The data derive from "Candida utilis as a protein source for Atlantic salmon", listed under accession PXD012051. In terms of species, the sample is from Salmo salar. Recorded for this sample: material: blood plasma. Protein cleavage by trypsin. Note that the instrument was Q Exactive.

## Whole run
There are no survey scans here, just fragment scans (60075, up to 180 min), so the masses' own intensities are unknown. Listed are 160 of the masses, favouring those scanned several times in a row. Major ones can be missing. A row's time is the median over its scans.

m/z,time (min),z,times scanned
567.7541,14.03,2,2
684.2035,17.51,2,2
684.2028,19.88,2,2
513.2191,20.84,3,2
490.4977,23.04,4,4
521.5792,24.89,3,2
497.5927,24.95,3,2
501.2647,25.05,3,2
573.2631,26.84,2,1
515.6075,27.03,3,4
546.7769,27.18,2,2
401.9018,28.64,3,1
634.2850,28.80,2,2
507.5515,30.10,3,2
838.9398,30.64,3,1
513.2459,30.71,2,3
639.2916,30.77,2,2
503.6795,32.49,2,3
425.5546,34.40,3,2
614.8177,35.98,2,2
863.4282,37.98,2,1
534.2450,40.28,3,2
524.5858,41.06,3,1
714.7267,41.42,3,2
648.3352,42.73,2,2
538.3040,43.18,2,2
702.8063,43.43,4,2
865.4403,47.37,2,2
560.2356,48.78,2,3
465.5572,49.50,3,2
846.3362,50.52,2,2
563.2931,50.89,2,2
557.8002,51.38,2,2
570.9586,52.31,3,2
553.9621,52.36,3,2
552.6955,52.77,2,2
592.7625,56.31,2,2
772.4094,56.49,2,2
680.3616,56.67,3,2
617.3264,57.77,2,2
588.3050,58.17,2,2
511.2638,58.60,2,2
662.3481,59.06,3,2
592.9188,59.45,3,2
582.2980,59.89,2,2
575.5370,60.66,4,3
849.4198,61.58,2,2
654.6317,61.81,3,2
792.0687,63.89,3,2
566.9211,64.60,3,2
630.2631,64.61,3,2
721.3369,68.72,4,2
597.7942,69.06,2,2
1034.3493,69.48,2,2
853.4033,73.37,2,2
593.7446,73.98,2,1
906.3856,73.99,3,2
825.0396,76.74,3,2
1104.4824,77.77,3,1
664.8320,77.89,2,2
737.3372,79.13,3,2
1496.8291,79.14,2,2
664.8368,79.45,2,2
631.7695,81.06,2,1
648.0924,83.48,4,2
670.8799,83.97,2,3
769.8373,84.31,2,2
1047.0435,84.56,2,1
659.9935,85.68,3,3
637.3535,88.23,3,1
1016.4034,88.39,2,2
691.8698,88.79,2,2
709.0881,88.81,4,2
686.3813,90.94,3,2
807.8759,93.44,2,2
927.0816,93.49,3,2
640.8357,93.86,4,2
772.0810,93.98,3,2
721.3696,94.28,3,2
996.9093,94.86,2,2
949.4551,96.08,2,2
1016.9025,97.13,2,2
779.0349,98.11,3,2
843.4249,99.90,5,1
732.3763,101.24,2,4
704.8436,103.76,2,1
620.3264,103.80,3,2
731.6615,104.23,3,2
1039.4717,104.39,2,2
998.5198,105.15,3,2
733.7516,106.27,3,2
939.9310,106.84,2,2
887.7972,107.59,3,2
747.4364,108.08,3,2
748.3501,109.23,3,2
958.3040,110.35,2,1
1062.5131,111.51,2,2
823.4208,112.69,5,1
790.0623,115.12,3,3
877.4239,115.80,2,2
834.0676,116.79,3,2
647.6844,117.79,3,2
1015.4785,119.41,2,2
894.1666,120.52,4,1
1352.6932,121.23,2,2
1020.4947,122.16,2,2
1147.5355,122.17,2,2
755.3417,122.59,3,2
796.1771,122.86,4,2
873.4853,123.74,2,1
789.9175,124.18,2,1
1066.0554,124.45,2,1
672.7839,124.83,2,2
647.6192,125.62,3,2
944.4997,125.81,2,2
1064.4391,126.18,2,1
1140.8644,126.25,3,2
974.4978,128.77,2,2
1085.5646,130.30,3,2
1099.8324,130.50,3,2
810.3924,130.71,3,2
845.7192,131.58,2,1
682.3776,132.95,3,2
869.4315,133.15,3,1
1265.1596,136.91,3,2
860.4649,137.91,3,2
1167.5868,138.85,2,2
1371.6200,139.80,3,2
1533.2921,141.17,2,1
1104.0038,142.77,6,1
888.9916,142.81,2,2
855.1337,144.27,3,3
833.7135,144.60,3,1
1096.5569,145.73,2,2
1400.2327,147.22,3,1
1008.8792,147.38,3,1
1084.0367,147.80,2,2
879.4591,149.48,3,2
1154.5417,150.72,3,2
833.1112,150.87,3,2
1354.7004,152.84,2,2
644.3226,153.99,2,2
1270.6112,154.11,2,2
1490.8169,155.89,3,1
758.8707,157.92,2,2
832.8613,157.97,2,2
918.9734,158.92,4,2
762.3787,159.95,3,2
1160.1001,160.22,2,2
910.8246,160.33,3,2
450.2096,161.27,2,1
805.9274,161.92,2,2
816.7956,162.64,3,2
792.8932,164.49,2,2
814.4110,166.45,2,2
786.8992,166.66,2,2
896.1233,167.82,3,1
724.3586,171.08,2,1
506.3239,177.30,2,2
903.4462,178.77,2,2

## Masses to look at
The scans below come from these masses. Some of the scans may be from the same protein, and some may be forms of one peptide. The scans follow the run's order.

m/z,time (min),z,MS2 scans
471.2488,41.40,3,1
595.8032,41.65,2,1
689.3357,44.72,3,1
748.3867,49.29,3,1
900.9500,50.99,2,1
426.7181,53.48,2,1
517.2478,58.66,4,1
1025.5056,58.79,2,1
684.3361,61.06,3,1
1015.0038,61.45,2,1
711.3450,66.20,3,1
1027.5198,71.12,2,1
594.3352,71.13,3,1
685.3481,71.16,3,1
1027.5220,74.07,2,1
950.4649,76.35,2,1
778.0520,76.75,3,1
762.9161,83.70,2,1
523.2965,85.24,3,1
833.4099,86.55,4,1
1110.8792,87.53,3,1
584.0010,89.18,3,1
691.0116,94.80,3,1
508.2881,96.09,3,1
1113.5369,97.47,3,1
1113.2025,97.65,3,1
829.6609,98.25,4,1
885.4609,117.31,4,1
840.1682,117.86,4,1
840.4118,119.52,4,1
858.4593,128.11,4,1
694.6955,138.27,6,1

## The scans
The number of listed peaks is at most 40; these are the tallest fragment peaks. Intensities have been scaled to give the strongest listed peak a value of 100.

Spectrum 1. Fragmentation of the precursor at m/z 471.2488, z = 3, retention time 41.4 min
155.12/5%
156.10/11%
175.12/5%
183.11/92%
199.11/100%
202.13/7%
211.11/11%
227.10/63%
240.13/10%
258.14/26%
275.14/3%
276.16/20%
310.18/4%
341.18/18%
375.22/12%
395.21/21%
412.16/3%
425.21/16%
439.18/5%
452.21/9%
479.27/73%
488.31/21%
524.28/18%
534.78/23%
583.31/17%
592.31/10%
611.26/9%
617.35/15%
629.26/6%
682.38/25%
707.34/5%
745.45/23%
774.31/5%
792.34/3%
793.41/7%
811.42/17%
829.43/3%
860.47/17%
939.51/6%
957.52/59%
Peptide: EVPEPDKELVEK
Posterior probability: 99%
Alternatives: nothing close
From: Apolipoprotein A-II (apoa2, A0A1S3N7Q2)
Peak identities: {"internal PE-CO": 199.11, "b2-H2O": 211.11, "internal PE": 227.10, "y2-H2O": 258.14, "y2": 276.16, "internal PDK": 341.18, "y3": 375.22, "y10^3": 395.21, "internal PEPD": 439.18, "y8^2": 479.27, "y4": 488.31, "y9-H2O^2": 534.78, "y10-H2O^2": 583.31, "y10^2": 592.31, "y5": 617.35, "internal PDKELV": 682.38, "y6": 745.45, "y7": 860.47, "y8-H2O": 939.51, "y8": 957.52}

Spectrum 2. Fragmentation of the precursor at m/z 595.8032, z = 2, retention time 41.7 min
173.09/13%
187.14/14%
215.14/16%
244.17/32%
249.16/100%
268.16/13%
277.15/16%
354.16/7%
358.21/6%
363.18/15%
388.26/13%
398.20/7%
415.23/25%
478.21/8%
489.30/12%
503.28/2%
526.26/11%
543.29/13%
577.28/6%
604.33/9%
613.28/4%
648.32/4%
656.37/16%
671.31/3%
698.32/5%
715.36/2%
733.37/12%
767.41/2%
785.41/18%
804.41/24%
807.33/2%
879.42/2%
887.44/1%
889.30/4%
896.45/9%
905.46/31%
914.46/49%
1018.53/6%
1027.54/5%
Peptide: YIEELQGNPK
Posterior probability: 99%
Alternatives: nothing close
From: Apolipoprotein A-II (apoa2, A0A1S3N7Q2)
Peak identities: {"y2": 244.17, "a2": 249.16, "b2": 277.15, "y3": 358.21, "y4-NH3": 398.20, "y4": 415.23, "y5-NH3": 526.26, "y5": 543.29, "b5": 648.32, "y6": 656.37, "y7-H2O": 767.41, "y7": 785.41, "y8-H2O": 896.45, "y8": 914.46, "y9": 1027.54}

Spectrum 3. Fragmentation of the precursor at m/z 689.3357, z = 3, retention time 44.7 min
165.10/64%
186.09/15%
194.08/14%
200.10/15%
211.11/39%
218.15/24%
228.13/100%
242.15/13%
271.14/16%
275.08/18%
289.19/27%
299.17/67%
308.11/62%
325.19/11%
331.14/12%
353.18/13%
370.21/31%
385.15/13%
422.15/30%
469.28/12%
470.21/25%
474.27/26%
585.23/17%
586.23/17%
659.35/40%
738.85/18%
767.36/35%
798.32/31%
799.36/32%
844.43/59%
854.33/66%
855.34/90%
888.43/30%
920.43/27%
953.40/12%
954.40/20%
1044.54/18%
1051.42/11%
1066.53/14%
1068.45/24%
Peptide: VQAAVGPM(ox)TESLGQGQGQAAK, carrying a sodium ion in place of a proton (+21.982 Da) at an undetermined site
Posterior probability: 85%
Alternatives: anything else [15%]
From: a variant or close relative of Apolipoprotein A-II (apoa2, A0A1S3N7Q2)
Peak identities: {"internal GQ": 186.09, "internal QA": 200.10, "b2-NH3": 211.11, "y2": 218.15, "b2": 228.13, "internal AAV": 242.15, "internal QAA": 271.14, "y3": 289.19, "b3": 299.17, "internal AVGP": 325.19, "b4-NH3": 353.18, "b4": 370.21, "b5": 469.28, "y5": 474.27, "y7": 659.35, "y16-CH4SO^2": 767.36, "y16^2": 799.36, "y9": 844.43, "y11": 1044.54}

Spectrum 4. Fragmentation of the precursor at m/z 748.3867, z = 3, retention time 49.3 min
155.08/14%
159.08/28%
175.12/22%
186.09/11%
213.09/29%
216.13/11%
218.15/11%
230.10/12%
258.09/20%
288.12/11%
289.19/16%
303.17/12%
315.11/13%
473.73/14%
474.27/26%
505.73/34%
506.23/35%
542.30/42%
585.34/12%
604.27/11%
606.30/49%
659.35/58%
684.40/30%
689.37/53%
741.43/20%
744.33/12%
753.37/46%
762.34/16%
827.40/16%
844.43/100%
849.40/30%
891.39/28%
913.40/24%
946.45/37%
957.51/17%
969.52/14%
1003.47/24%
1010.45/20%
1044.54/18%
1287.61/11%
Relative to scan 3, this peptide measures about 177.15 Da heavier. The peaks in common include scan 3's y2, y3, y7, y9 and y11.
Peptide: SKVQAAVGPMTESLGQGQGQAAK
Posterior probability: 99%
Alternatives: nothing close
From: a variant or close relative of Apolipoprotein A-II (apoa2, A0A1S3N7Q2)
Peak identities: {"b2": 216.13, "y2": 218.15, "y3": 289.19, "b6": 585.34, "y7": 659.35, "b7": 684.40, "b8": 741.43, "y9-NH3": 827.40, "y9": 844.43, "y10": 957.51, "b10": 969.52, "y11": 1044.54}

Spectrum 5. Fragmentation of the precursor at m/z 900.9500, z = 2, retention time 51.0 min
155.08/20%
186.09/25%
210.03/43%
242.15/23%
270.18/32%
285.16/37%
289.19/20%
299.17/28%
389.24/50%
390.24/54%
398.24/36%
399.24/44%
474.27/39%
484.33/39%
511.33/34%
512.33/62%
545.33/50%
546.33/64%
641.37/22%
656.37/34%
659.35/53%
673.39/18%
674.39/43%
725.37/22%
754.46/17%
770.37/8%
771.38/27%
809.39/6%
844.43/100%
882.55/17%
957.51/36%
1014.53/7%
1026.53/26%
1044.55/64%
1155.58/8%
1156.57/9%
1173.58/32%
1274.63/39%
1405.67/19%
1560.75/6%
Compared with scan 4, this peptide measures about 442.25 Da lighter. The peaks in common include scan 4's y3, y7, y9, y10 and y11. Moved by the same mass: that scan's b7 to 242.15 (b3 here), b8 to 299.17 (b4 here).
Peptide: AAVGPMTESLGQGQGQAAK
Posterior probability: 99%
Alternatives: nothing close
From: a variant or close relative of Apolipoprotein A-II (apoa2, A0A1S3N7Q2)
Peak identities: {"internal GP": 155.08, "internal GQ": 186.09, "b3": 242.15, "y3": 289.19, "b4": 299.17, "y5": 474.27, "y7": 659.35, "y8-NH3": 770.37, "y9": 844.43, "y10": 957.51, "y11-H2O": 1026.53, "y11": 1044.55, "y12-H2O": 1155.58, "y12-NH3": 1156.57, "y12": 1173.58, "y13": 1274.63, "y14": 1405.67}

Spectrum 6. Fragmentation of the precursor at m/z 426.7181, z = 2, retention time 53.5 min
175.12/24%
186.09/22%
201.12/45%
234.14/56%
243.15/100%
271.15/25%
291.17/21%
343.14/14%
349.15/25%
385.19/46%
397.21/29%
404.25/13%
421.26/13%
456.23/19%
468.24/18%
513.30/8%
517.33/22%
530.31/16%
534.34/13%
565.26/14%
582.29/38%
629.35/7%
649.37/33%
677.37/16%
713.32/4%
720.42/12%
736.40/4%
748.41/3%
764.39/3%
Peptide: (+26)-LMNAYSK
Posterior probability: 90%
Alternatives: nothing close
From: Apolipoprotein A-II (apoa2, A0A1S3N7Q2)
Peak identities: {"internal NA": 186.09, "y2": 234.14, "a2": 243.15, "b2": 271.15, "internal NAY": 349.15, "b3": 385.19, "y3": 397.21, "b4": 456.23, "y4": 468.24, "y5-NH3": 565.26, "y5": 582.29, "y6": 713.32}

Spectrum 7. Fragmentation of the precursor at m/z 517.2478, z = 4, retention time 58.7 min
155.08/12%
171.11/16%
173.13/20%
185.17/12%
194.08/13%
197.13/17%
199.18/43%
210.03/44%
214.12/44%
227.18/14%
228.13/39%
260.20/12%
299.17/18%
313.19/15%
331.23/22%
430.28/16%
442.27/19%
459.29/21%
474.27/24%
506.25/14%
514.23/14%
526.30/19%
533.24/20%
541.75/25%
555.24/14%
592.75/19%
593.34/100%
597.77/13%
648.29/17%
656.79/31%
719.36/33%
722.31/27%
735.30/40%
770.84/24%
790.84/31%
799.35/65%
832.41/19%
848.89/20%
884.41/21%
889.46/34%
Peptide: VQAAVGPMTESLGQGQGQAAK with a potassium ion in place of a proton (+37.956 Da); the site is not settled
Posterior probability: 40%
Alternatives: anything else [60%]
From: a variant or close relative of Apolipoprotein A-II (apoa2, A0A1S3N7Q2), if the peptide is right
Peak identities: {"b2": 228.13, "b3": 299.17, "y5": 474.27, "b6": 526.30, "y12-NH3^2": 597.77, "y13-NH3^2": 648.29, "y13^2": 656.79, "y14^2": 722.31, "y15^2": 770.84, "y16-NH3^2": 790.84, "y16^2": 799.35, "y17^2": 848.89, "y18^2": 884.41}

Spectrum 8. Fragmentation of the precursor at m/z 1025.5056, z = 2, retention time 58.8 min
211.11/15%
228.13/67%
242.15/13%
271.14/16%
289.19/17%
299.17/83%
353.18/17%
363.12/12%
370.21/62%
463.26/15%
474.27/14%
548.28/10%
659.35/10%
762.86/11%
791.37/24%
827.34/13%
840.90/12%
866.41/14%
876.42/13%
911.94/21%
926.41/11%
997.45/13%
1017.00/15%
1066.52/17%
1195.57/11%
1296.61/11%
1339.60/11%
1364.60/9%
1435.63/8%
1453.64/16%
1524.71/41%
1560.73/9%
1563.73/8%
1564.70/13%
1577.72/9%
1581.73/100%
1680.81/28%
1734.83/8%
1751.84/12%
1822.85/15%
Peptide: unassigned

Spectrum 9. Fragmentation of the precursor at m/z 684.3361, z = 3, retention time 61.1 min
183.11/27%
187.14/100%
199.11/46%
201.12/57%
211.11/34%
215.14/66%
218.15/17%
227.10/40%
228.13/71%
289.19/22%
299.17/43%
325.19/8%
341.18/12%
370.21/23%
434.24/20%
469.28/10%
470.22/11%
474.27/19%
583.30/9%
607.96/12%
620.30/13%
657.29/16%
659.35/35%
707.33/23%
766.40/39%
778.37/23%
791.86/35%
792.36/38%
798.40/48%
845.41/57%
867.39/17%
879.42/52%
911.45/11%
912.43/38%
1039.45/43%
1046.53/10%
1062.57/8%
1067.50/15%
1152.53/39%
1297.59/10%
Peptide: VQAAVGPMTESLGEGQGQAAK, carrying a sodium ion in place of a proton (+21.982 Da) at an undetermined site
Posterior probability: 90%
Alternatives: nothing close
From: Apolipoprotein A-II (apoa2, A0A1S3N7Q2)
Peak identities: {"y2-NH3": 201.12, "b2-NH3": 211.11, "y2": 218.15, "b2": 228.13, "y3": 289.19, "b3": 299.17, "internal AVGP": 325.19, "b4": 370.21, "b5": 469.28, "y5": 474.27, "y7": 659.35, "y16^2": 791.86, "y8-H2O": 792.36, "y9": 867.39, "y19^2": 912.43, "y11": 1067.50, "y13": 1297.59}

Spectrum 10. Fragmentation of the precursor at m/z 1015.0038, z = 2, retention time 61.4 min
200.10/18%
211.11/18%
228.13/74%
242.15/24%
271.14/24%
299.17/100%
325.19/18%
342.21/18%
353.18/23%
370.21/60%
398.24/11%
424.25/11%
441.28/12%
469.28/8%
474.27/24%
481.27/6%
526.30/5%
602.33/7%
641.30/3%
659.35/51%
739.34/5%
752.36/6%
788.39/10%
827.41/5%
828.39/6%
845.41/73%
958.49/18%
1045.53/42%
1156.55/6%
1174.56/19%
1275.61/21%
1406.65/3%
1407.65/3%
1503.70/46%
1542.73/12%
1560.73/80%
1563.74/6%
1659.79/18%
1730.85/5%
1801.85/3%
Relative to scan 9, this peptide measures about 21.99 Da lighter. The peaks in common include scan 9's b2, b3, b4, b5, y5 and y7. Shifted by that mass: that scan's y9 to 845.41, y11 to 1045.53, y13 to 1275.61.
Peptide: VQAAVGPMTESLGEGQGQAAK
Posterior probability: 99%
Alternatives: nothing close
From: Apolipoprotein A-II (apoa2, A0A1S3N7Q2)
Peak identities: {"internal QA": 200.10, "b2-NH3": 211.11, "b2": 228.13, "internal AAV": 242.15, "internal QAA": 271.14, "b3": 299.17, "internal AVGP": 325.19, "a4": 342.21, "b4-NH3": 353.18, "b4": 370.21, "a5": 441.28, "b5": 469.28, "y5": 474.27, "b6": 526.30, "y6": 602.33, "y7": 659.35, "y15^2": 752.36, "y8": 788.39, "y9-NH3": 828.39, "y9": 845.41, "y10": 958.49, "y11": 1045.53, "y12-H2O": 1156.55, "y12": 1174.56, "y13": 1275.61, "y14": 1406.65, "y14 iso1": 1407.65, "y15": 1503.70, "y16": 1560.73, "y17": 1659.79, "y18": 1730.85}

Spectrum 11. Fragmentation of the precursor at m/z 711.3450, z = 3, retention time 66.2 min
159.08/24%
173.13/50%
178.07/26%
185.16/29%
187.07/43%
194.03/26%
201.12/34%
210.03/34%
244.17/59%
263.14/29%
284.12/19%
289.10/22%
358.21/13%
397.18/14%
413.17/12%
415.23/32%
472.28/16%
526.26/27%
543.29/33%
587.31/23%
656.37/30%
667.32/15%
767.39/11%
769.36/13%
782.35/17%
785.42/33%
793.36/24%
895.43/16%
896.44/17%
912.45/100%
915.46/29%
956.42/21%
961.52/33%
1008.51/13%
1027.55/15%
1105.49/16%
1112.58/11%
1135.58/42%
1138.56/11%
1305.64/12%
Compared with scan 2, this peptide measures about 941.42 Da heavier. Recurring here: scan 2's y2, y3, y4, y5, y6, y7 and y9.
Peptide: GEGQGQAAKDYIEELQGNPK
Posterior probability: 90%
Alternatives: nothing close
From: Apolipoprotein A-II (apoa2, A0A1S3N7Q2)
Peak identities: {"a2": 159.08, "b2": 187.07, "y2": 244.17, "y3": 358.21, "internal QGNP": 397.18, "y4": 415.23, "y5-NH3": 526.26, "y5": 543.29, "y6": 656.37, "y7": 785.42, "y9": 1027.55, "b11": 1105.49, "y11": 1305.64}

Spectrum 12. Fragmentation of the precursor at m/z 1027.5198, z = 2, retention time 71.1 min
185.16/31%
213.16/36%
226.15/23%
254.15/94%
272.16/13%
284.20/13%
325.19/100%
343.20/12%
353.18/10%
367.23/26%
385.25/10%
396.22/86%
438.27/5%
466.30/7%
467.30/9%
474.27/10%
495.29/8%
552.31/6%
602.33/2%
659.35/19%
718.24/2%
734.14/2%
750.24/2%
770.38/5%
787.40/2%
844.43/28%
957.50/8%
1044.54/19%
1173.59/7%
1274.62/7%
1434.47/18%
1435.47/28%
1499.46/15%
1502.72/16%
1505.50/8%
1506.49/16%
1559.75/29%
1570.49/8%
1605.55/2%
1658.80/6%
Compared with scan 4, this peptide measures about 189.11 Da lighter. The peaks in common include scan 4's y7, y9, y10 and y11. Moved by the same mass: that scan's b6 to 396.22 (b4 here), b7 to 495.29 (b5 here), b8 to 552.31 (b6 here).
Peptide: (+26)-VQAAVGPMTESLGQGQGQAAK
Posterior probability: 90%
Alternatives: nothing close
From: a variant or close relative of Apolipoprotein A-II (apoa2, A0A1S3N7Q2)
Peak identities: {"a2": 226.15, "b2": 254.15, "y3-NH3": 272.16, "b3": 325.19, "b4": 396.22, "y5": 474.27, "b5": 495.29, "b6": 552.31, "y6": 602.33, "y7": 659.35, "y8-NH3": 770.38, "y8": 787.40, "y9": 844.43, "y10": 957.50, "y11": 1044.54, "y12": 1173.59, "y13": 1274.62, "y15": 1502.72, "y16": 1559.75, "y17": 1658.80}

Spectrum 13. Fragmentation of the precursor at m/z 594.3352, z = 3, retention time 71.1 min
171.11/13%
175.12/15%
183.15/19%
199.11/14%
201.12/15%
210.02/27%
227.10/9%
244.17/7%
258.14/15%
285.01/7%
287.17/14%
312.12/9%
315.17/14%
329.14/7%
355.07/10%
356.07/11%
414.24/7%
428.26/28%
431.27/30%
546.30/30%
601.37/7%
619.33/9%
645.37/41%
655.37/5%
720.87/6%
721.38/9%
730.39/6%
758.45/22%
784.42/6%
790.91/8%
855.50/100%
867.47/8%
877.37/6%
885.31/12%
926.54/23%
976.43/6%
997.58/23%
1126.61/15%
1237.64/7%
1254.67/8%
Peptide: IGSGLVQEAAPLVDK(cam)AR
Posterior probability: 75%
Alternatives: anything else [25%]
From: Apolipoprotein A-II (apoa2, A0A1S3N7Q2), if the peptide is right
Peak identities: {"b2": 171.11, "y1": 175.12, "b3": 258.14, "a4": 287.17, "b4": 315.17, "internal QEA": 329.14, "b5": 428.26, "y3": 431.27, "y4": 546.30, "y11-NH3^2": 619.33, "y5": 645.37, "b7": 655.37, "y6": 758.45, "b8": 784.42, "y7": 855.50, "y8": 926.54, "y9": 997.58, "y10": 1126.61, "y11-NH3": 1237.64, "y11": 1254.67}

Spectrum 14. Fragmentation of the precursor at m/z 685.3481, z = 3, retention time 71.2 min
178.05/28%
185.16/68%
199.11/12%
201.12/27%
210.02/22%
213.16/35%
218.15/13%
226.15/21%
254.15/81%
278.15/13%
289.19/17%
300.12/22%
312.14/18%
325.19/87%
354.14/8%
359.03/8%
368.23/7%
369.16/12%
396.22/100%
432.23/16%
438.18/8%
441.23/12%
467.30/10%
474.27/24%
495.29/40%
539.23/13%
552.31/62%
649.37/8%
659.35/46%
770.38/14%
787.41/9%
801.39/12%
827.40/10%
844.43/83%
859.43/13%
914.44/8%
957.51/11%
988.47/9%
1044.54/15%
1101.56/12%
The same neutral mass as scan 12, in a different charge state and at about the same time. The peaks in common include scan 12's b5, b6, y5, y7, y8, y9, y10 and y11.
Peptide: (+26)-VQAAVGPMTESLGQGQGQAAK
Posterior probability: 90%
Alternatives: nothing close
From: a variant or close relative of Apolipoprotein A-II (apoa2, A0A1S3N7Q2)
Peak identities: {"y2-NH3": 201.12, "y2": 218.15, "a2": 226.15, "b2": 254.15, "y3": 289.19, "b3": 325.19, "a4": 368.23, "b4": 396.22, "a5": 467.30, "y5": 474.27, "b5": 495.29, "b6": 552.31, "b7": 649.37, "y7": 659.35, "y8-NH3": 770.38, "y8": 787.41, "y9-NH3": 827.40, "y9": 844.43, "y10": 957.51, "y11": 1044.54}

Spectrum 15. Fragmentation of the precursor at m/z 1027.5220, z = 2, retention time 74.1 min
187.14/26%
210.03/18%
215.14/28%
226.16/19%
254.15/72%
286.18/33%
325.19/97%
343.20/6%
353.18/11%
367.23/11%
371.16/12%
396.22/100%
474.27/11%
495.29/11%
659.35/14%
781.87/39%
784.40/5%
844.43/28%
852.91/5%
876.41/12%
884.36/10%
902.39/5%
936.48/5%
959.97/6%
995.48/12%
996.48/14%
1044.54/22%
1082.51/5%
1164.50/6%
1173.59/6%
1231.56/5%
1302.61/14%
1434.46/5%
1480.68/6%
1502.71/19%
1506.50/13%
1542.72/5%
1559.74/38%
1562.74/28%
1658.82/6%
The same precursor as scan 12, but 3 min later. Shared peaks include scan 12's b5, y5, y7, y9, y11, y12, y16 and y17.
Peptide: (+26)-VQAAVGPMTESLGQGQGQAAK
Posterior probability: 90%
Alternatives: nothing close
From: a variant or close relative of Apolipoprotein A-II (apoa2, A0A1S3N7Q2)
Peak identities: {"a2": 226.16, "b2": 254.15, "b3": 325.19, "b4": 396.22, "y5": 474.27, "b5": 495.29, "y7": 659.35, "y9": 844.43, "y11": 1044.54, "y12": 1173.59, "y16-NH3": 1542.72, "y16": 1559.74, "y17": 1658.82}

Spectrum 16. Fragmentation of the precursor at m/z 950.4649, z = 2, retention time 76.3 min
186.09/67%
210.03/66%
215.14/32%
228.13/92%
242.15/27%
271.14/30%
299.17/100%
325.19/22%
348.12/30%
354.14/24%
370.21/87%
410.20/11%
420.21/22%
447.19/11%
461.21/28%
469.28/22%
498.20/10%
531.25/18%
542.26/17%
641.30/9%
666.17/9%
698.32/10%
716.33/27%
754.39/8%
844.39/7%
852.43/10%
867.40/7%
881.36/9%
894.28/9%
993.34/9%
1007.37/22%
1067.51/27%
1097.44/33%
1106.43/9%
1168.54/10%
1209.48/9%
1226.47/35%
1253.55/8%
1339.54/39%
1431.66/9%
Against scan 3, the neutral mass is about 166.07 Da lighter. The peaks in common include scan 3's b2, b3, b4 and b5.
Peptide: VQAAVGPMTESLGQGQGQAA
Posterior probability: 90%
Alternatives: nothing close
From: a variant or close relative of Apolipoprotein A-II (apoa2, A0A1S3N7Q2)
Peak identities: {"b2": 228.13, "internal AAV": 242.15, "y3-H2O": 271.14, "b3": 299.17, "internal AVGP": 325.19, "b4": 370.21, "b5": 469.28, "y6": 531.25, "y8": 716.33, "b8": 754.39, "y15": 1431.66}

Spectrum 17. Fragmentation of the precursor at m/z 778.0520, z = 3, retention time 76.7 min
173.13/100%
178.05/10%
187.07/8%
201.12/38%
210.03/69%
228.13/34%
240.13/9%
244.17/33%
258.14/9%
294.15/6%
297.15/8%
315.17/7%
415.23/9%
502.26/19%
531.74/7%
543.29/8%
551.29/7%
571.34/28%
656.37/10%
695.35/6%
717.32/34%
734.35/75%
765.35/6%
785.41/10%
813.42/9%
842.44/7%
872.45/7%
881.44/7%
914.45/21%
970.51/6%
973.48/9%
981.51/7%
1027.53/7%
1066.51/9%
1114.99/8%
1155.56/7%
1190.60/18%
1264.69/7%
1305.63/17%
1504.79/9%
Against scan 11, this peptide measures about 200.12 Da heavier. Shared peaks include that scan's y2, y4, y5, y6 and y7. Moved by the same mass: that scan's b11 to 1305.63 (b13 here).
Peptide: SLGEGQGQAAKDYIEELQGNPK
Posterior probability: 99%
Alternatives: nothing close
From: Apolipoprotein A-II (apoa2, A0A1S3N7Q2)
Peak identities: {"a2": 173.13, "internal GE": 187.07, "b2": 201.12, "b3-H2O": 240.13, "y2": 244.17, "b3": 258.14, "internal AKD": 315.17, "y4": 415.23, "y5": 543.29, "y6": 656.37, "b15-H2O^2": 765.35, "y7": 785.41, "y16-NH3^2": 872.45, "y8": 914.45, "y18^2": 973.48, "b11": 1027.53, "y20^2": 1066.51, "y10": 1190.60, "b13": 1305.63, "y13": 1504.79}

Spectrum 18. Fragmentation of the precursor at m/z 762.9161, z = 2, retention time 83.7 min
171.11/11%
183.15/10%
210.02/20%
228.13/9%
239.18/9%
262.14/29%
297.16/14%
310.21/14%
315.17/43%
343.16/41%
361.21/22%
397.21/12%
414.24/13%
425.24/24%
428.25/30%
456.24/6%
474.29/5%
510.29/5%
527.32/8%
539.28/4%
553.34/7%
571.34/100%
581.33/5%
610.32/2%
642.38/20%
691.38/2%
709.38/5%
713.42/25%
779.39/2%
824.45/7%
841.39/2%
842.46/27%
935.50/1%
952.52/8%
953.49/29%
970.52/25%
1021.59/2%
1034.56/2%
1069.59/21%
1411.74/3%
Peptide: IGS(fo)GLVQEAAPLVDK
Posterior probability: 55%
Alternatives: (fo)-IGSGLVQEAAPLVDK [15%]; anything else [30%]
The doubt is over which residue is modified.
From: Apolipoprotein A-II (apoa2, A0A1S3N7Q2), if the peptide is right
Peak identities, taking the likeliest candidate: {"b2": 171.11, "internal VQ": 228.13, "y2": 262.14, "internal PLV": 310.21, "a4": 315.17, "b4": 343.16, "y3": 361.21, "internal PLVD": 425.24, "a5": 428.25, "b5": 456.24, "y4": 474.29, "y5-H2O": 553.34, "y5": 571.34, "y6": 642.38, "y7": 713.42, "y8-H2O": 824.45, "y8": 842.46, "y9-NH3": 953.49, "y9": 970.52, "y10": 1069.59, "y14": 1411.74}

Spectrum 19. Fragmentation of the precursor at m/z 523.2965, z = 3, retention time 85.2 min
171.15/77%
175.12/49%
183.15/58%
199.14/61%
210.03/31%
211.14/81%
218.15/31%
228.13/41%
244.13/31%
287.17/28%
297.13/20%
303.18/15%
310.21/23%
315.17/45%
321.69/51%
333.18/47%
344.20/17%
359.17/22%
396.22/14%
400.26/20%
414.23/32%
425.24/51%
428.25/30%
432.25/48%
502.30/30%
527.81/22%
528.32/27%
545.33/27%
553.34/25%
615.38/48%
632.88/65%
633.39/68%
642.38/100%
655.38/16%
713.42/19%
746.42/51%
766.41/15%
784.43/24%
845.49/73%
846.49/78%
Peptide: IGSGLVQEAAPLVDKA
Posterior probability: 99%
Alternatives: nothing close
From: Apolipoprotein A-II (apoa2, A0A1S3N7Q2)
Peak identities: {"y2": 218.15, "a4": 287.17, "internal PLV": 310.21, "b4": 315.17, "y6^2": 321.69, "y3": 333.18, "a5": 400.26, "y4-H2O": 414.23, "internal PLVD": 425.24, "b5": 428.25, "y4": 432.25, "y5": 545.33, "y6": 642.38, "b7": 655.38, "y7": 713.42, "b8-H2O": 766.41, "b8": 784.43}

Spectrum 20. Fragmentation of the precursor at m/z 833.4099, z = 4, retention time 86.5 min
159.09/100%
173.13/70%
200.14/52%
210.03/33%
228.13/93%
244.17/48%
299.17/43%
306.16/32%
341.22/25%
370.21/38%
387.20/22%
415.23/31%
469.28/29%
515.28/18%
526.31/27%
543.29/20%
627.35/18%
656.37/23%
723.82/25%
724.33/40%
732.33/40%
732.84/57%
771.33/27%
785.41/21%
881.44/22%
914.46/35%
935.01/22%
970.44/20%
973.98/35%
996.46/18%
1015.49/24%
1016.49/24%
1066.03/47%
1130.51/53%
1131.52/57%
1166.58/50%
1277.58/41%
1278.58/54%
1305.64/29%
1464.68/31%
Compared with scan 3, this peptide measures about 1264.63 Da heavier. Recurring here: that scan's b2, b3, b4 and b5.
Peptide: VQAAVGPM(ox)TESLGQGQGQAAKDYIEELQGNPK
Posterior probability: 90%
Alternatives: nothing close
From: a variant or close relative of Apolipoprotein A-II (apoa2, A0A1S3N7Q2)
Peak identities: {"a2": 200.14, "b2": 228.13, "y2": 244.17, "b3": 299.17, "b4": 370.21, "y4": 415.23, "b5": 469.28, "y5": 543.29, "y6": 656.37, "y7": 785.41, "y8": 914.46, "y20^2": 1066.03, "y11": 1305.64}
Further peaks fit a co-eluting peptide: TVWFDC(cam)DLTHEIK [z=2] - b3 387.20, y5 627.35, y8 1015.49, y9 1130.51, y10 1277.58

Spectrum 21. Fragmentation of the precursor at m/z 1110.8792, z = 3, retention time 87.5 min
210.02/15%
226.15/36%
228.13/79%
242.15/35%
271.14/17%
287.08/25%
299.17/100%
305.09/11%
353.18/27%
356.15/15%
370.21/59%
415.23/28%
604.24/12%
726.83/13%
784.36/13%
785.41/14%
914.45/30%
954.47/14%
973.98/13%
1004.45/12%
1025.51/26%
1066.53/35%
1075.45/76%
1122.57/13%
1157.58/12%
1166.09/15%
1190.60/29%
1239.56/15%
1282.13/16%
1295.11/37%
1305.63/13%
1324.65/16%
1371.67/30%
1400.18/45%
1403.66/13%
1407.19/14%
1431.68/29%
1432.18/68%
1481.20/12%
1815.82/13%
Same neutral mass as scan 20, at another charge. Recurring here: that scan's b2, b3, b4, y4, y7, y8 and y11.
Peptide: VQAAVGPM(ox)TESLGQGQGQAAKDYIEELQGNPK
Posterior probability: 90%
Alternatives: nothing close
From: a variant or close relative of Apolipoprotein A-II (apoa2, A0A1S3N7Q2)
Peak identities: {"y2-H2O": 226.15, "b2": 228.13, "internal LQ": 242.15, "internal QAA": 271.14, "b3": 299.17, "b4-NH3": 353.18, "b4": 370.21, "y4": 415.23, "y7": 785.41, "y8": 914.45, "y21^2": 1122.57, "y22-NH3^2": 1157.58, "y22^2": 1166.09, "y10": 1190.60, "y11": 1305.63, "y27^2": 1431.68, "y27^2 iso1": 1432.18, "y28^2": 1481.20}

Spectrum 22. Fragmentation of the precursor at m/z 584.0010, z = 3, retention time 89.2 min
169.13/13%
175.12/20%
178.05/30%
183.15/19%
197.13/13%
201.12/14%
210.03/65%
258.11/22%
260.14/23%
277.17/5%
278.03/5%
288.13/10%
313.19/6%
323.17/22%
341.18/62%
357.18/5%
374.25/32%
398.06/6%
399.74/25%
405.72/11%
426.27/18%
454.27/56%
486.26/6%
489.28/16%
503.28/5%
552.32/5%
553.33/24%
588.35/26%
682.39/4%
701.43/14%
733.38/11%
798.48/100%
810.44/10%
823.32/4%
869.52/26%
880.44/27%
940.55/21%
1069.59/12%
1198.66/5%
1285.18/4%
Peptide: (+26)-IGSGLVQEAAPLVDKAR
Posterior probability: 90%
Alternatives: nothing close
From: Apolipoprotein A-II (apoa2, A0A1S3N7Q2)
Peak identities: {"a2": 169.13, "y1": 175.12, "b2": 197.13, "internal QE": 258.11, "a4": 313.19, "b4-H2O": 323.17, "b4": 341.18, "internal VQE": 357.18, "y3": 374.25, "y7^2": 399.74, "a5": 426.27, "b5": 454.27, "y4": 489.28, "b6": 553.33, "y5": 588.35, "y6": 701.43, "y7": 798.48, "b8": 810.44, "y8": 869.52, "y9": 940.55, "y10": 1069.59}

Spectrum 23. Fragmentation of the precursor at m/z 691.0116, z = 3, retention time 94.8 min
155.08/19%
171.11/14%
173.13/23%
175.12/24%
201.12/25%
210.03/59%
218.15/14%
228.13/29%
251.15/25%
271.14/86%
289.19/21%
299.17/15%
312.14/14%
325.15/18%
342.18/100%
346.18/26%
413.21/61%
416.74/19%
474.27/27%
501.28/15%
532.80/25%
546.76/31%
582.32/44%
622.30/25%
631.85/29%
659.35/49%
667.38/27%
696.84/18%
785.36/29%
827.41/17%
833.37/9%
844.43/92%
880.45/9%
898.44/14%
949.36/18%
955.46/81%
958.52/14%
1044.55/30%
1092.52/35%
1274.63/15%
Compared with scan 15, the neutral mass is about 16.98 Da heavier. The peaks in common include that scan's y5, y7, y9 and y11. Moved by the same mass: scan 15's b2 to 271.14, b3 to 342.18, b4 to 413.21.
Peptide: (carb)-VQAAVGPMTESLGQGQGQAAK
Posterior probability: 90%
Alternatives: nothing close
From: a variant or close relative of Apolipoprotein A-II (apoa2, A0A1S3N7Q2)
Peak identities: {"internal GP": 155.08, "internal AV": 171.11, "y2-NH3": 201.12, "y2": 218.15, "internal AVG": 228.13, "b2": 271.14, "y3": 289.19, "internal LGQ": 299.17, "b3-NH3": 325.15, "b3": 342.18, "b4": 413.21, "y5": 474.27, "y7": 659.35, "y9-NH3": 827.41, "y9": 844.43, "b9": 898.44, "y11": 1044.55, "y13": 1274.63}

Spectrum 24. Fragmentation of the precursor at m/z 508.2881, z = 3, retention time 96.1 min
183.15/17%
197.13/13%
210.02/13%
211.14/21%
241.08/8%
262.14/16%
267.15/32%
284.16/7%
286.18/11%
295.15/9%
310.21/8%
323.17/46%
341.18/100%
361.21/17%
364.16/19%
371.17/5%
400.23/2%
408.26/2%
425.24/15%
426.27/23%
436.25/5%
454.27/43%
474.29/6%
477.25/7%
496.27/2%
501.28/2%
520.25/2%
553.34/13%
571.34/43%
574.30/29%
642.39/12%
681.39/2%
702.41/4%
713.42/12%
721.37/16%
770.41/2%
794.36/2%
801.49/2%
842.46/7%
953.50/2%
Against scan 22, this peptide measures about 227.14 Da lighter. Shared peaks include scan 22's b2, b4, b5 and b6. Shifted by that mass, divided by the ion's charge: scan 22's y4 to 262.14 (y2 here), y5 to 361.21 (y3 here), y6 to 474.29 (y4 here), y7 to 571.34 (y5 here), y7^2 to 286.18 (y5^2 here).
Peptide: (+26)-IGSGLVQEAAPLVDK
Posterior probability: 90%
Alternatives: nothing close
From: Apolipoprotein A-II (apoa2, A0A1S3N7Q2)
Peak identities: {"internal PL-CO": 183.15, "b2": 197.13, "internal PL": 211.14, "y2": 262.14, "b3": 284.16, "y5^2": 286.18, "internal PLV": 310.21, "b4-H2O": 323.17, "b4": 341.18, "y3": 361.21, "internal PLVD": 425.24, "a5": 426.27, "b5-H2O": 436.25, "b5": 454.27, "y4": 474.29, "y9-NH3^2": 477.25, "b6": 553.34, "y5": 571.34, "y6": 642.39, "b7": 681.39, "y7": 713.42, "y8": 842.46, "y9-NH3": 953.50}

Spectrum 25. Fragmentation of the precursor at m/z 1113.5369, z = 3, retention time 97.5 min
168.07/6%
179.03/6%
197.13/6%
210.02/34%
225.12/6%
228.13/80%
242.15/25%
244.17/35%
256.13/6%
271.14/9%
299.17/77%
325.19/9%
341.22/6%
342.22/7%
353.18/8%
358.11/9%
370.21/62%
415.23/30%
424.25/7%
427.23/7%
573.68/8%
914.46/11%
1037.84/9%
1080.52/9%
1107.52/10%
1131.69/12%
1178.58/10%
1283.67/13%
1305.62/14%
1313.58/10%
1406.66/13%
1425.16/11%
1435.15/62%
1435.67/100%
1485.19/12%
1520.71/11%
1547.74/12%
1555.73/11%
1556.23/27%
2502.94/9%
Peptide: VQAAVGPMTESLGQGQGQAAKDYIEELQGNPK and an aluminium ion in place of three protons (+23.958 Da), position not fixed by the fragments
Posterior probability: 40%
Alternatives: anything else [60%]
From: a variant or close relative of Apolipoprotein A-II (apoa2, A0A1S3N7Q2), if the peptide is right
Peak identities: {"b2": 228.13, "internal LQ": 242.15, "y2": 244.17, "internal QAA": 271.14, "b3": 299.17, "internal AVGP": 325.19, "a4": 342.22, "b4-NH3": 353.18, "b4": 370.21, "y4": 415.23, "y8": 914.46, "precursor-H2O^3": 1107.52, "y11": 1305.62, "y27^2": 1435.67, "y28^2": 1485.19, "y29^2": 1520.71, "y30^2": 1556.23}

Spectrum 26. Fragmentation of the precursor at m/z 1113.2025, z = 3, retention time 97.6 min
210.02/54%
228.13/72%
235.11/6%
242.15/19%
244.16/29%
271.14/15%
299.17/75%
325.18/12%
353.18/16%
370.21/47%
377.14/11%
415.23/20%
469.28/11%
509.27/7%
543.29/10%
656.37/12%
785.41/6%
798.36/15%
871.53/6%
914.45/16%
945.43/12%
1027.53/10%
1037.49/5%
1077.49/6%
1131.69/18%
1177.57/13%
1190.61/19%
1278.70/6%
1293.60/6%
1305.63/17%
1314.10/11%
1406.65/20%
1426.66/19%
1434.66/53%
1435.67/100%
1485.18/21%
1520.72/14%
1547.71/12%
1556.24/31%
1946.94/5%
Against scan 9, this peptide measures about 1286.60 Da heavier. Shared peaks include scan 9's b2, b3, b4 and b5.
Peptide: VQAAVGPMTESLGEGQGQAAKDYIEELQGNPK with a sodium ion in place of a proton (+21.982 Da) (unlocalised)
Posterior probability: 90%
Alternatives: nothing close
From: Apolipoprotein A-II (apoa2, A0A1S3N7Q2)
Peak identities: {"b2": 228.13, "internal LQ": 242.15, "y2": 244.16, "internal QAA": 271.14, "b3": 299.17, "internal AVGP": 325.18, "b4-NH3": 353.18, "b4": 370.21, "y4": 415.23, "b5": 469.28, "b6-NH3": 509.27, "y5": 543.29, "y6": 656.37, "y7": 785.41, "y8": 914.45, "y9": 1027.53, "y30^3": 1037.49, "y20^2": 1077.49, "y22^2": 1177.57, "y10": 1190.61, "y11": 1305.63, "y26^2": 1406.65, "y27-NH3^2": 1426.66, "b30^2": 1547.71}

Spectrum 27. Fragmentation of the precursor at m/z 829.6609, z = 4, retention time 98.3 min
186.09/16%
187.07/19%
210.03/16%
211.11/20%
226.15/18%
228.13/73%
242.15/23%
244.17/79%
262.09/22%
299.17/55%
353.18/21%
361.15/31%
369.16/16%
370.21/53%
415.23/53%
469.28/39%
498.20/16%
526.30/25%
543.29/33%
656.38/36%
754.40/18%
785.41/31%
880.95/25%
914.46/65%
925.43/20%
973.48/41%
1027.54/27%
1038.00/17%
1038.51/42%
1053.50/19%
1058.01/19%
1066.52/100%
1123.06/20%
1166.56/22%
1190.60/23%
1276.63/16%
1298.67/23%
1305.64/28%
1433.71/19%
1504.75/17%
Against scan 26, the neutral mass is about 21.97 Da lighter. Recurring here: that scan's y4, y5, y6, y7, y8, y9, y10 and y11. Moved by the same mass, divided by the ion's charge: scan 26's y20^2 to 1066.52, y22^2 to 1166.56.
Peptide: VQAAVGPMTESLGEGQGQAAKDYIEELQGNPK
Posterior probability: 99%
Alternatives: nothing close
From: Apolipoprotein A-II (apoa2, A0A1S3N7Q2)
Peak identities: {"internal GQ": 186.09, "internal GE": 187.07, "b2-NH3": 211.11, "y2-H2O": 226.15, "b2": 228.13, "internal LQ": 242.15, "y2": 244.17, "b3": 299.17, "b4-NH3": 353.18, "b4": 370.21, "y4": 415.23, "b5": 469.28, "b6": 526.30, "y5": 543.29, "y6": 656.38, "b8": 754.40, "y7": 785.41, "y16^2": 880.95, "y8": 914.46, "y18^2": 973.48, "y9": 1027.54, "y19^2": 1038.00, "b11-H2O": 1053.50, "y20-NH3^2": 1058.01, "y20^2": 1066.52, "y21^2": 1123.06, "y22^2": 1166.56, "y10": 1190.60, "y11": 1305.64, "y12": 1433.71, "y13": 1504.75}

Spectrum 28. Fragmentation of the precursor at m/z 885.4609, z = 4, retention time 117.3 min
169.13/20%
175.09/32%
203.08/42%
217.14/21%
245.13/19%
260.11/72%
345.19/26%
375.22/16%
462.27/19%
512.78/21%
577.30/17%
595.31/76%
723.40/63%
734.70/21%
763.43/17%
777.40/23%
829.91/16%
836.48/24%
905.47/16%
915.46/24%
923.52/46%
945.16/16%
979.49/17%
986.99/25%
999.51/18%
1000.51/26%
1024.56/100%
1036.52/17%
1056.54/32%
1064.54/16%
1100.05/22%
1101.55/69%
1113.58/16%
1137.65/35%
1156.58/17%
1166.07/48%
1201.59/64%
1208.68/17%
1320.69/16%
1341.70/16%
Peptide: MAGLGLYGHYVRPHVGTYLDEAITSIKGYLDK isolated at M+1
Posterior probability: 35%
Alternatives: anything else [65%]
From: a variant or close relative of Apolipoprotein A-II (apoa2, A0A1S3N7Q2), if the peptide is right
Peak identities: {"a2": 175.09, "b2": 203.08, "b3": 260.11, "y3": 375.22, "y8^2": 462.27, "y9^2": 512.78, "y5-H2O": 577.30, "y5": 595.31, "y6": 723.40, "b21^3": 777.40, "y7": 836.48, "b17^2": 905.47, "y16^2": 915.46, "y8": 923.52, "b18^2": 986.99, "y9": 1024.56, "y10": 1137.65, "b21-H2O^2": 1156.58, "y11": 1208.68, "y12-NH3": 1320.69}

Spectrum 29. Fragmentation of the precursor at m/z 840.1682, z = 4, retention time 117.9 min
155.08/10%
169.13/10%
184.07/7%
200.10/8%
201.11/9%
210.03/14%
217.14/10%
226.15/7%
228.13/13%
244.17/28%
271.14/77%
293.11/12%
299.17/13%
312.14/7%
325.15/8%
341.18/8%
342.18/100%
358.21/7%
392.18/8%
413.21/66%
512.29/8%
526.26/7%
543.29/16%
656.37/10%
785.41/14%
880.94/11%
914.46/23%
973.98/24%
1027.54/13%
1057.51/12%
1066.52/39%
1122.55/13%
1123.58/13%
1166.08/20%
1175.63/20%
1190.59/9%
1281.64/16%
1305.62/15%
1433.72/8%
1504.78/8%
Relative to scan 23, this peptide measures about 1286.63 Da heavier. Recurring here: that scan's b2, b3 and b4. Moved by the same mass: scan 23's y2 to 1504.78 (y13 here).
Peptide: (carb)-VQAAVGPMTESLGQGQGQAAKDYIEELQGNPK
Posterior probability: 90%
Alternatives: nothing close
From: a variant or close relative of Apolipoprotein A-II (apoa2, A0A1S3N7Q2)
Peak identities: {"internal GP": 155.08, "internal QA": 200.10, "y2-H2O": 226.15, "internal AVG": 228.13, "y2": 244.17, "b2": 271.14, "internal LGQ": 299.17, "b3-NH3": 325.15, "y3-NH3": 341.18, "b3": 342.18, "y3": 358.21, "internal DYI": 392.18, "b4": 413.21, "b5": 512.29, "y5-NH3": 526.26, "y5": 543.29, "y6": 656.37, "y7": 785.41, "y16^2": 880.94, "y8": 914.46, "y9": 1027.54, "y20-NH3^2": 1057.51, "y21^2": 1122.55, "y10": 1190.59, "y11": 1305.62, "y12": 1433.72, "y13": 1504.78}

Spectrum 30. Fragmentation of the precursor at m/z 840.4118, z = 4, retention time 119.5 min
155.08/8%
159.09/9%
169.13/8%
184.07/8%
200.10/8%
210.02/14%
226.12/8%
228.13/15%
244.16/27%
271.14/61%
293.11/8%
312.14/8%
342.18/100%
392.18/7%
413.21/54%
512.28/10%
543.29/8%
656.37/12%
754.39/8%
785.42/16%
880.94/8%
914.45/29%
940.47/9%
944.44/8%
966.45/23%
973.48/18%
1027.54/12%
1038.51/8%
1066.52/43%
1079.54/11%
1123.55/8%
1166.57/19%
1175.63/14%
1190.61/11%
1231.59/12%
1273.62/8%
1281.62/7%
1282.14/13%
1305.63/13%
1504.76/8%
Compared with scan 27, this peptide measures about 43.00 Da heavier. Shared peaks include scan 27's y9, y10, y11, y13, y16^2, y18^2, y20^2 and y22^2. Moved by the same mass: scan 27's b2 to 271.14, b3 to 342.18, b4 to 413.21, b5 to 512.28.
Peptide: (carb)-VQAAVGPMTESLGEGQGQAAKDYIEELQGNPK
Posterior probability: 90%
Alternatives: nothing close
From: Apolipoprotein A-II (apoa2, A0A1S3N7Q2)
Peak identities: {"internal GP": 155.08, "internal QA": 200.10, "internal AVG": 228.13, "y2": 244.16, "b2": 271.14, "b3": 342.18, "internal DYI": 392.18, "b4": 413.21, "b5": 512.28, "y5": 543.29, "y6": 656.37, "y7": 785.42, "y16^2": 880.94, "y8": 914.45, "y18^2": 973.48, "y9": 1027.54, "y20^2": 1066.52, "y22^2": 1166.57, "y10": 1190.61, "y24^2": 1281.62, "y11": 1305.63, "y13": 1504.76}

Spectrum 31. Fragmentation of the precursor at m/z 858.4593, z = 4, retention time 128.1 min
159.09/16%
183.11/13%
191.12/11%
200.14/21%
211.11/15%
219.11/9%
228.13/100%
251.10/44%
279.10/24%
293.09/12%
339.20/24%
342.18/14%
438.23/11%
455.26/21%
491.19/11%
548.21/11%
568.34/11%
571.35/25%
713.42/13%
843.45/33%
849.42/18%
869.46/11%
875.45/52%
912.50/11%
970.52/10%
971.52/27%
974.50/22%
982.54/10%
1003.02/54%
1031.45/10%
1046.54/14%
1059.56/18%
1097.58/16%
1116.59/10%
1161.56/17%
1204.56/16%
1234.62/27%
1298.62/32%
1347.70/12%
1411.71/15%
Peptide: DYIEELQGN(deam)PKFLSAVKIGSGLVQEAAPLVDK isolated at M+1
Posterior probability: 35%
Alternatives: DYIEELQ(deam)GNPKFLSAVKIGSGLVQEAAPLVDK isolated at M+1 [10%]; DYIEELQGNPKFLSAVKIGSGLVQEAAPLVDK isolated at M+2 [5%]; DYIEELQGNPKFLSAVKIGSGLVQ(deam)EAAPLVDK isolated at M+1 [5%]; anything else [45%]
The extra dalton could be deamidation or an isotope peak.
From: Apolipoprotein A-II (apoa2, A0A1S3N7Q2), if the peptide is right
Peak identities, taking the likeliest candidate: {"a2": 251.10, "b2": 279.10, "y5": 571.35, "y7": 713.42, "y9": 970.52}

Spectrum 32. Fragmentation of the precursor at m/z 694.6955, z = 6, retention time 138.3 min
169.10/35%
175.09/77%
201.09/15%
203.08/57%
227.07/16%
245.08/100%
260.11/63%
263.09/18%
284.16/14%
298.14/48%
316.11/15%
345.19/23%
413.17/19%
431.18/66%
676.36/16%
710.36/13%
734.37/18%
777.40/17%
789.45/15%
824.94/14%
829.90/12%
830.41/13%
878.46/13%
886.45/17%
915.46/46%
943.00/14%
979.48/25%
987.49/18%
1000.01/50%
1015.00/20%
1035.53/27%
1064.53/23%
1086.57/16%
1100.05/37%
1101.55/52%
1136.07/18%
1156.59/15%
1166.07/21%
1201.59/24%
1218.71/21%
Peptide: no reliable match

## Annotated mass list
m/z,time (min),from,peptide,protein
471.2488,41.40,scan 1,EVPEPDKELVEK,apoa2
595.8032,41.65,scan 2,YIEELQGNPK,apoa2
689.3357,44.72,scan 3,"VQAAVGPM(ox)TESLGQGQGQAAK and a sodium ion in place of a proton (+21.982 Da), position not fixed by the fragments",a variant or close relative of apoa2
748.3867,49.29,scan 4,SKVQAAVGPMTESLGQGQGQAAK,a variant or close relative of apoa2
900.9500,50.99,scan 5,AAVGPMTESLGQGQGQAAK,a variant or close relative of apoa2
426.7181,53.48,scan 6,(+26)-LMNAYSK,apoa2
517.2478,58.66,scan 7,VQAAVGPMTESLGQGQGQAAK + a potassium ion in place of a proton (+37.956 Da) (site open) (only a guess),"a variant or close relative of apoa2, if the peptide is right"
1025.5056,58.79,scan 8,unknown,-
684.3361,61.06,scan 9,VQAAVGPMTESLGEGQGQAAK with a sodium ion in place of a proton (+21.982 Da); the site is not settled,apoa2
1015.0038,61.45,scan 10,VQAAVGPMTESLGEGQGQAAK,apoa2
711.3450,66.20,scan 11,GEGQGQAAKDYIEELQGNPK,apoa2
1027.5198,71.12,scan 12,(+26)-VQAAVGPMTESLGQGQGQAAK,a variant or close relative of apoa2
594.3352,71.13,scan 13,IGSGLVQEAAPLVDK(cam)AR (uncertain),"apoa2, if the peptide is right"
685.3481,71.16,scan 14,(+26)-VQAAVGPMTESLGQGQGQAAK,a variant or close relative of apoa2
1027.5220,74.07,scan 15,(+26)-VQAAVGPMTESLGQGQGQAAK,a variant or close relative of apoa2
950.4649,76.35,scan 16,VQAAVGPMTESLGQGQGQAA,a variant or close relative of apoa2
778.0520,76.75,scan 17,SLGEGQGQAAKDYIEELQGNPK,apoa2
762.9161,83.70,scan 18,IGS(fo)GLVQEAAPLVDK (uncertain),"apoa2, if the peptide is right"
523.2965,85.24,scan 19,IGSGLVQEAAPLVDKA,apoa2
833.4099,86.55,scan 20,VQAAVGPM(ox)TESLGQGQGQAAKDYIEELQGNPK,a variant or close relative of apoa2
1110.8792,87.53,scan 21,VQAAVGPM(ox)TESLGQGQGQAAKDYIEELQGNPK,a variant or close relative of apoa2
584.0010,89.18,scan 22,(+26)-IGSGLVQEAAPLVDKAR,apoa2
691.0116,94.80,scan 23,(carb)-VQAAVGPMTESLGQGQGQAAK,a variant or close relative of apoa2
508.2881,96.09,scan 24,(+26)-IGSGLVQEAAPLVDK,apoa2
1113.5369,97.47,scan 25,VQAAVGPMTESLGQGQGQAAKDYIEELQGNPK with an aluminium ion in place of three protons (+23.958 Da); the site is not settled (only a guess),"a variant or close relative of apoa2, if the peptide is right"
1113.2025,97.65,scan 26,"VQAAVGPMTESLGEGQGQAAKDYIEELQGNPK plus a sodium ion in place of a proton (+21.982 Da), site not determined",apoa2
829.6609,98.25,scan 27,VQAAVGPMTESLGEGQGQAAKDYIEELQGNPK,apoa2
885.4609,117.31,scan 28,MAGLGLYGHYVRPHVGTYLDEAITSIKGYLDK isolated at M+1 (only a guess),"a variant or close relative of apoa2, if the peptide is right"
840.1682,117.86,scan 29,(carb)-VQAAVGPMTESLGQGQGQAAKDYIEELQGNPK,a variant or close relative of apoa2
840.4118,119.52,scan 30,(carb)-VQAAVGPMTESLGEGQGQAAKDYIEELQGNPK,apoa2
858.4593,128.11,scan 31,DYIEELQGN(deam)PKFLSAVKIGSGLVQEAAPLVDK isolated at M+1 (only a guess),"apoa2, if the peptide is right"
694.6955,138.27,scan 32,unknown,-

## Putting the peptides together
- Scans 1, 2, 3, 4, 5, 6, 9, 10, 11, 12, 14, 15, 16, 17, 19, 20, 21, 22, 23, 24, 26, 27, 29 and 30: 15 peptides of Apolipoprotein A-II (apoa2, A0A1S3N7Q2) or of its close relatives. Scans 7, 13, 18, 25, 28 and 31 may belong here too.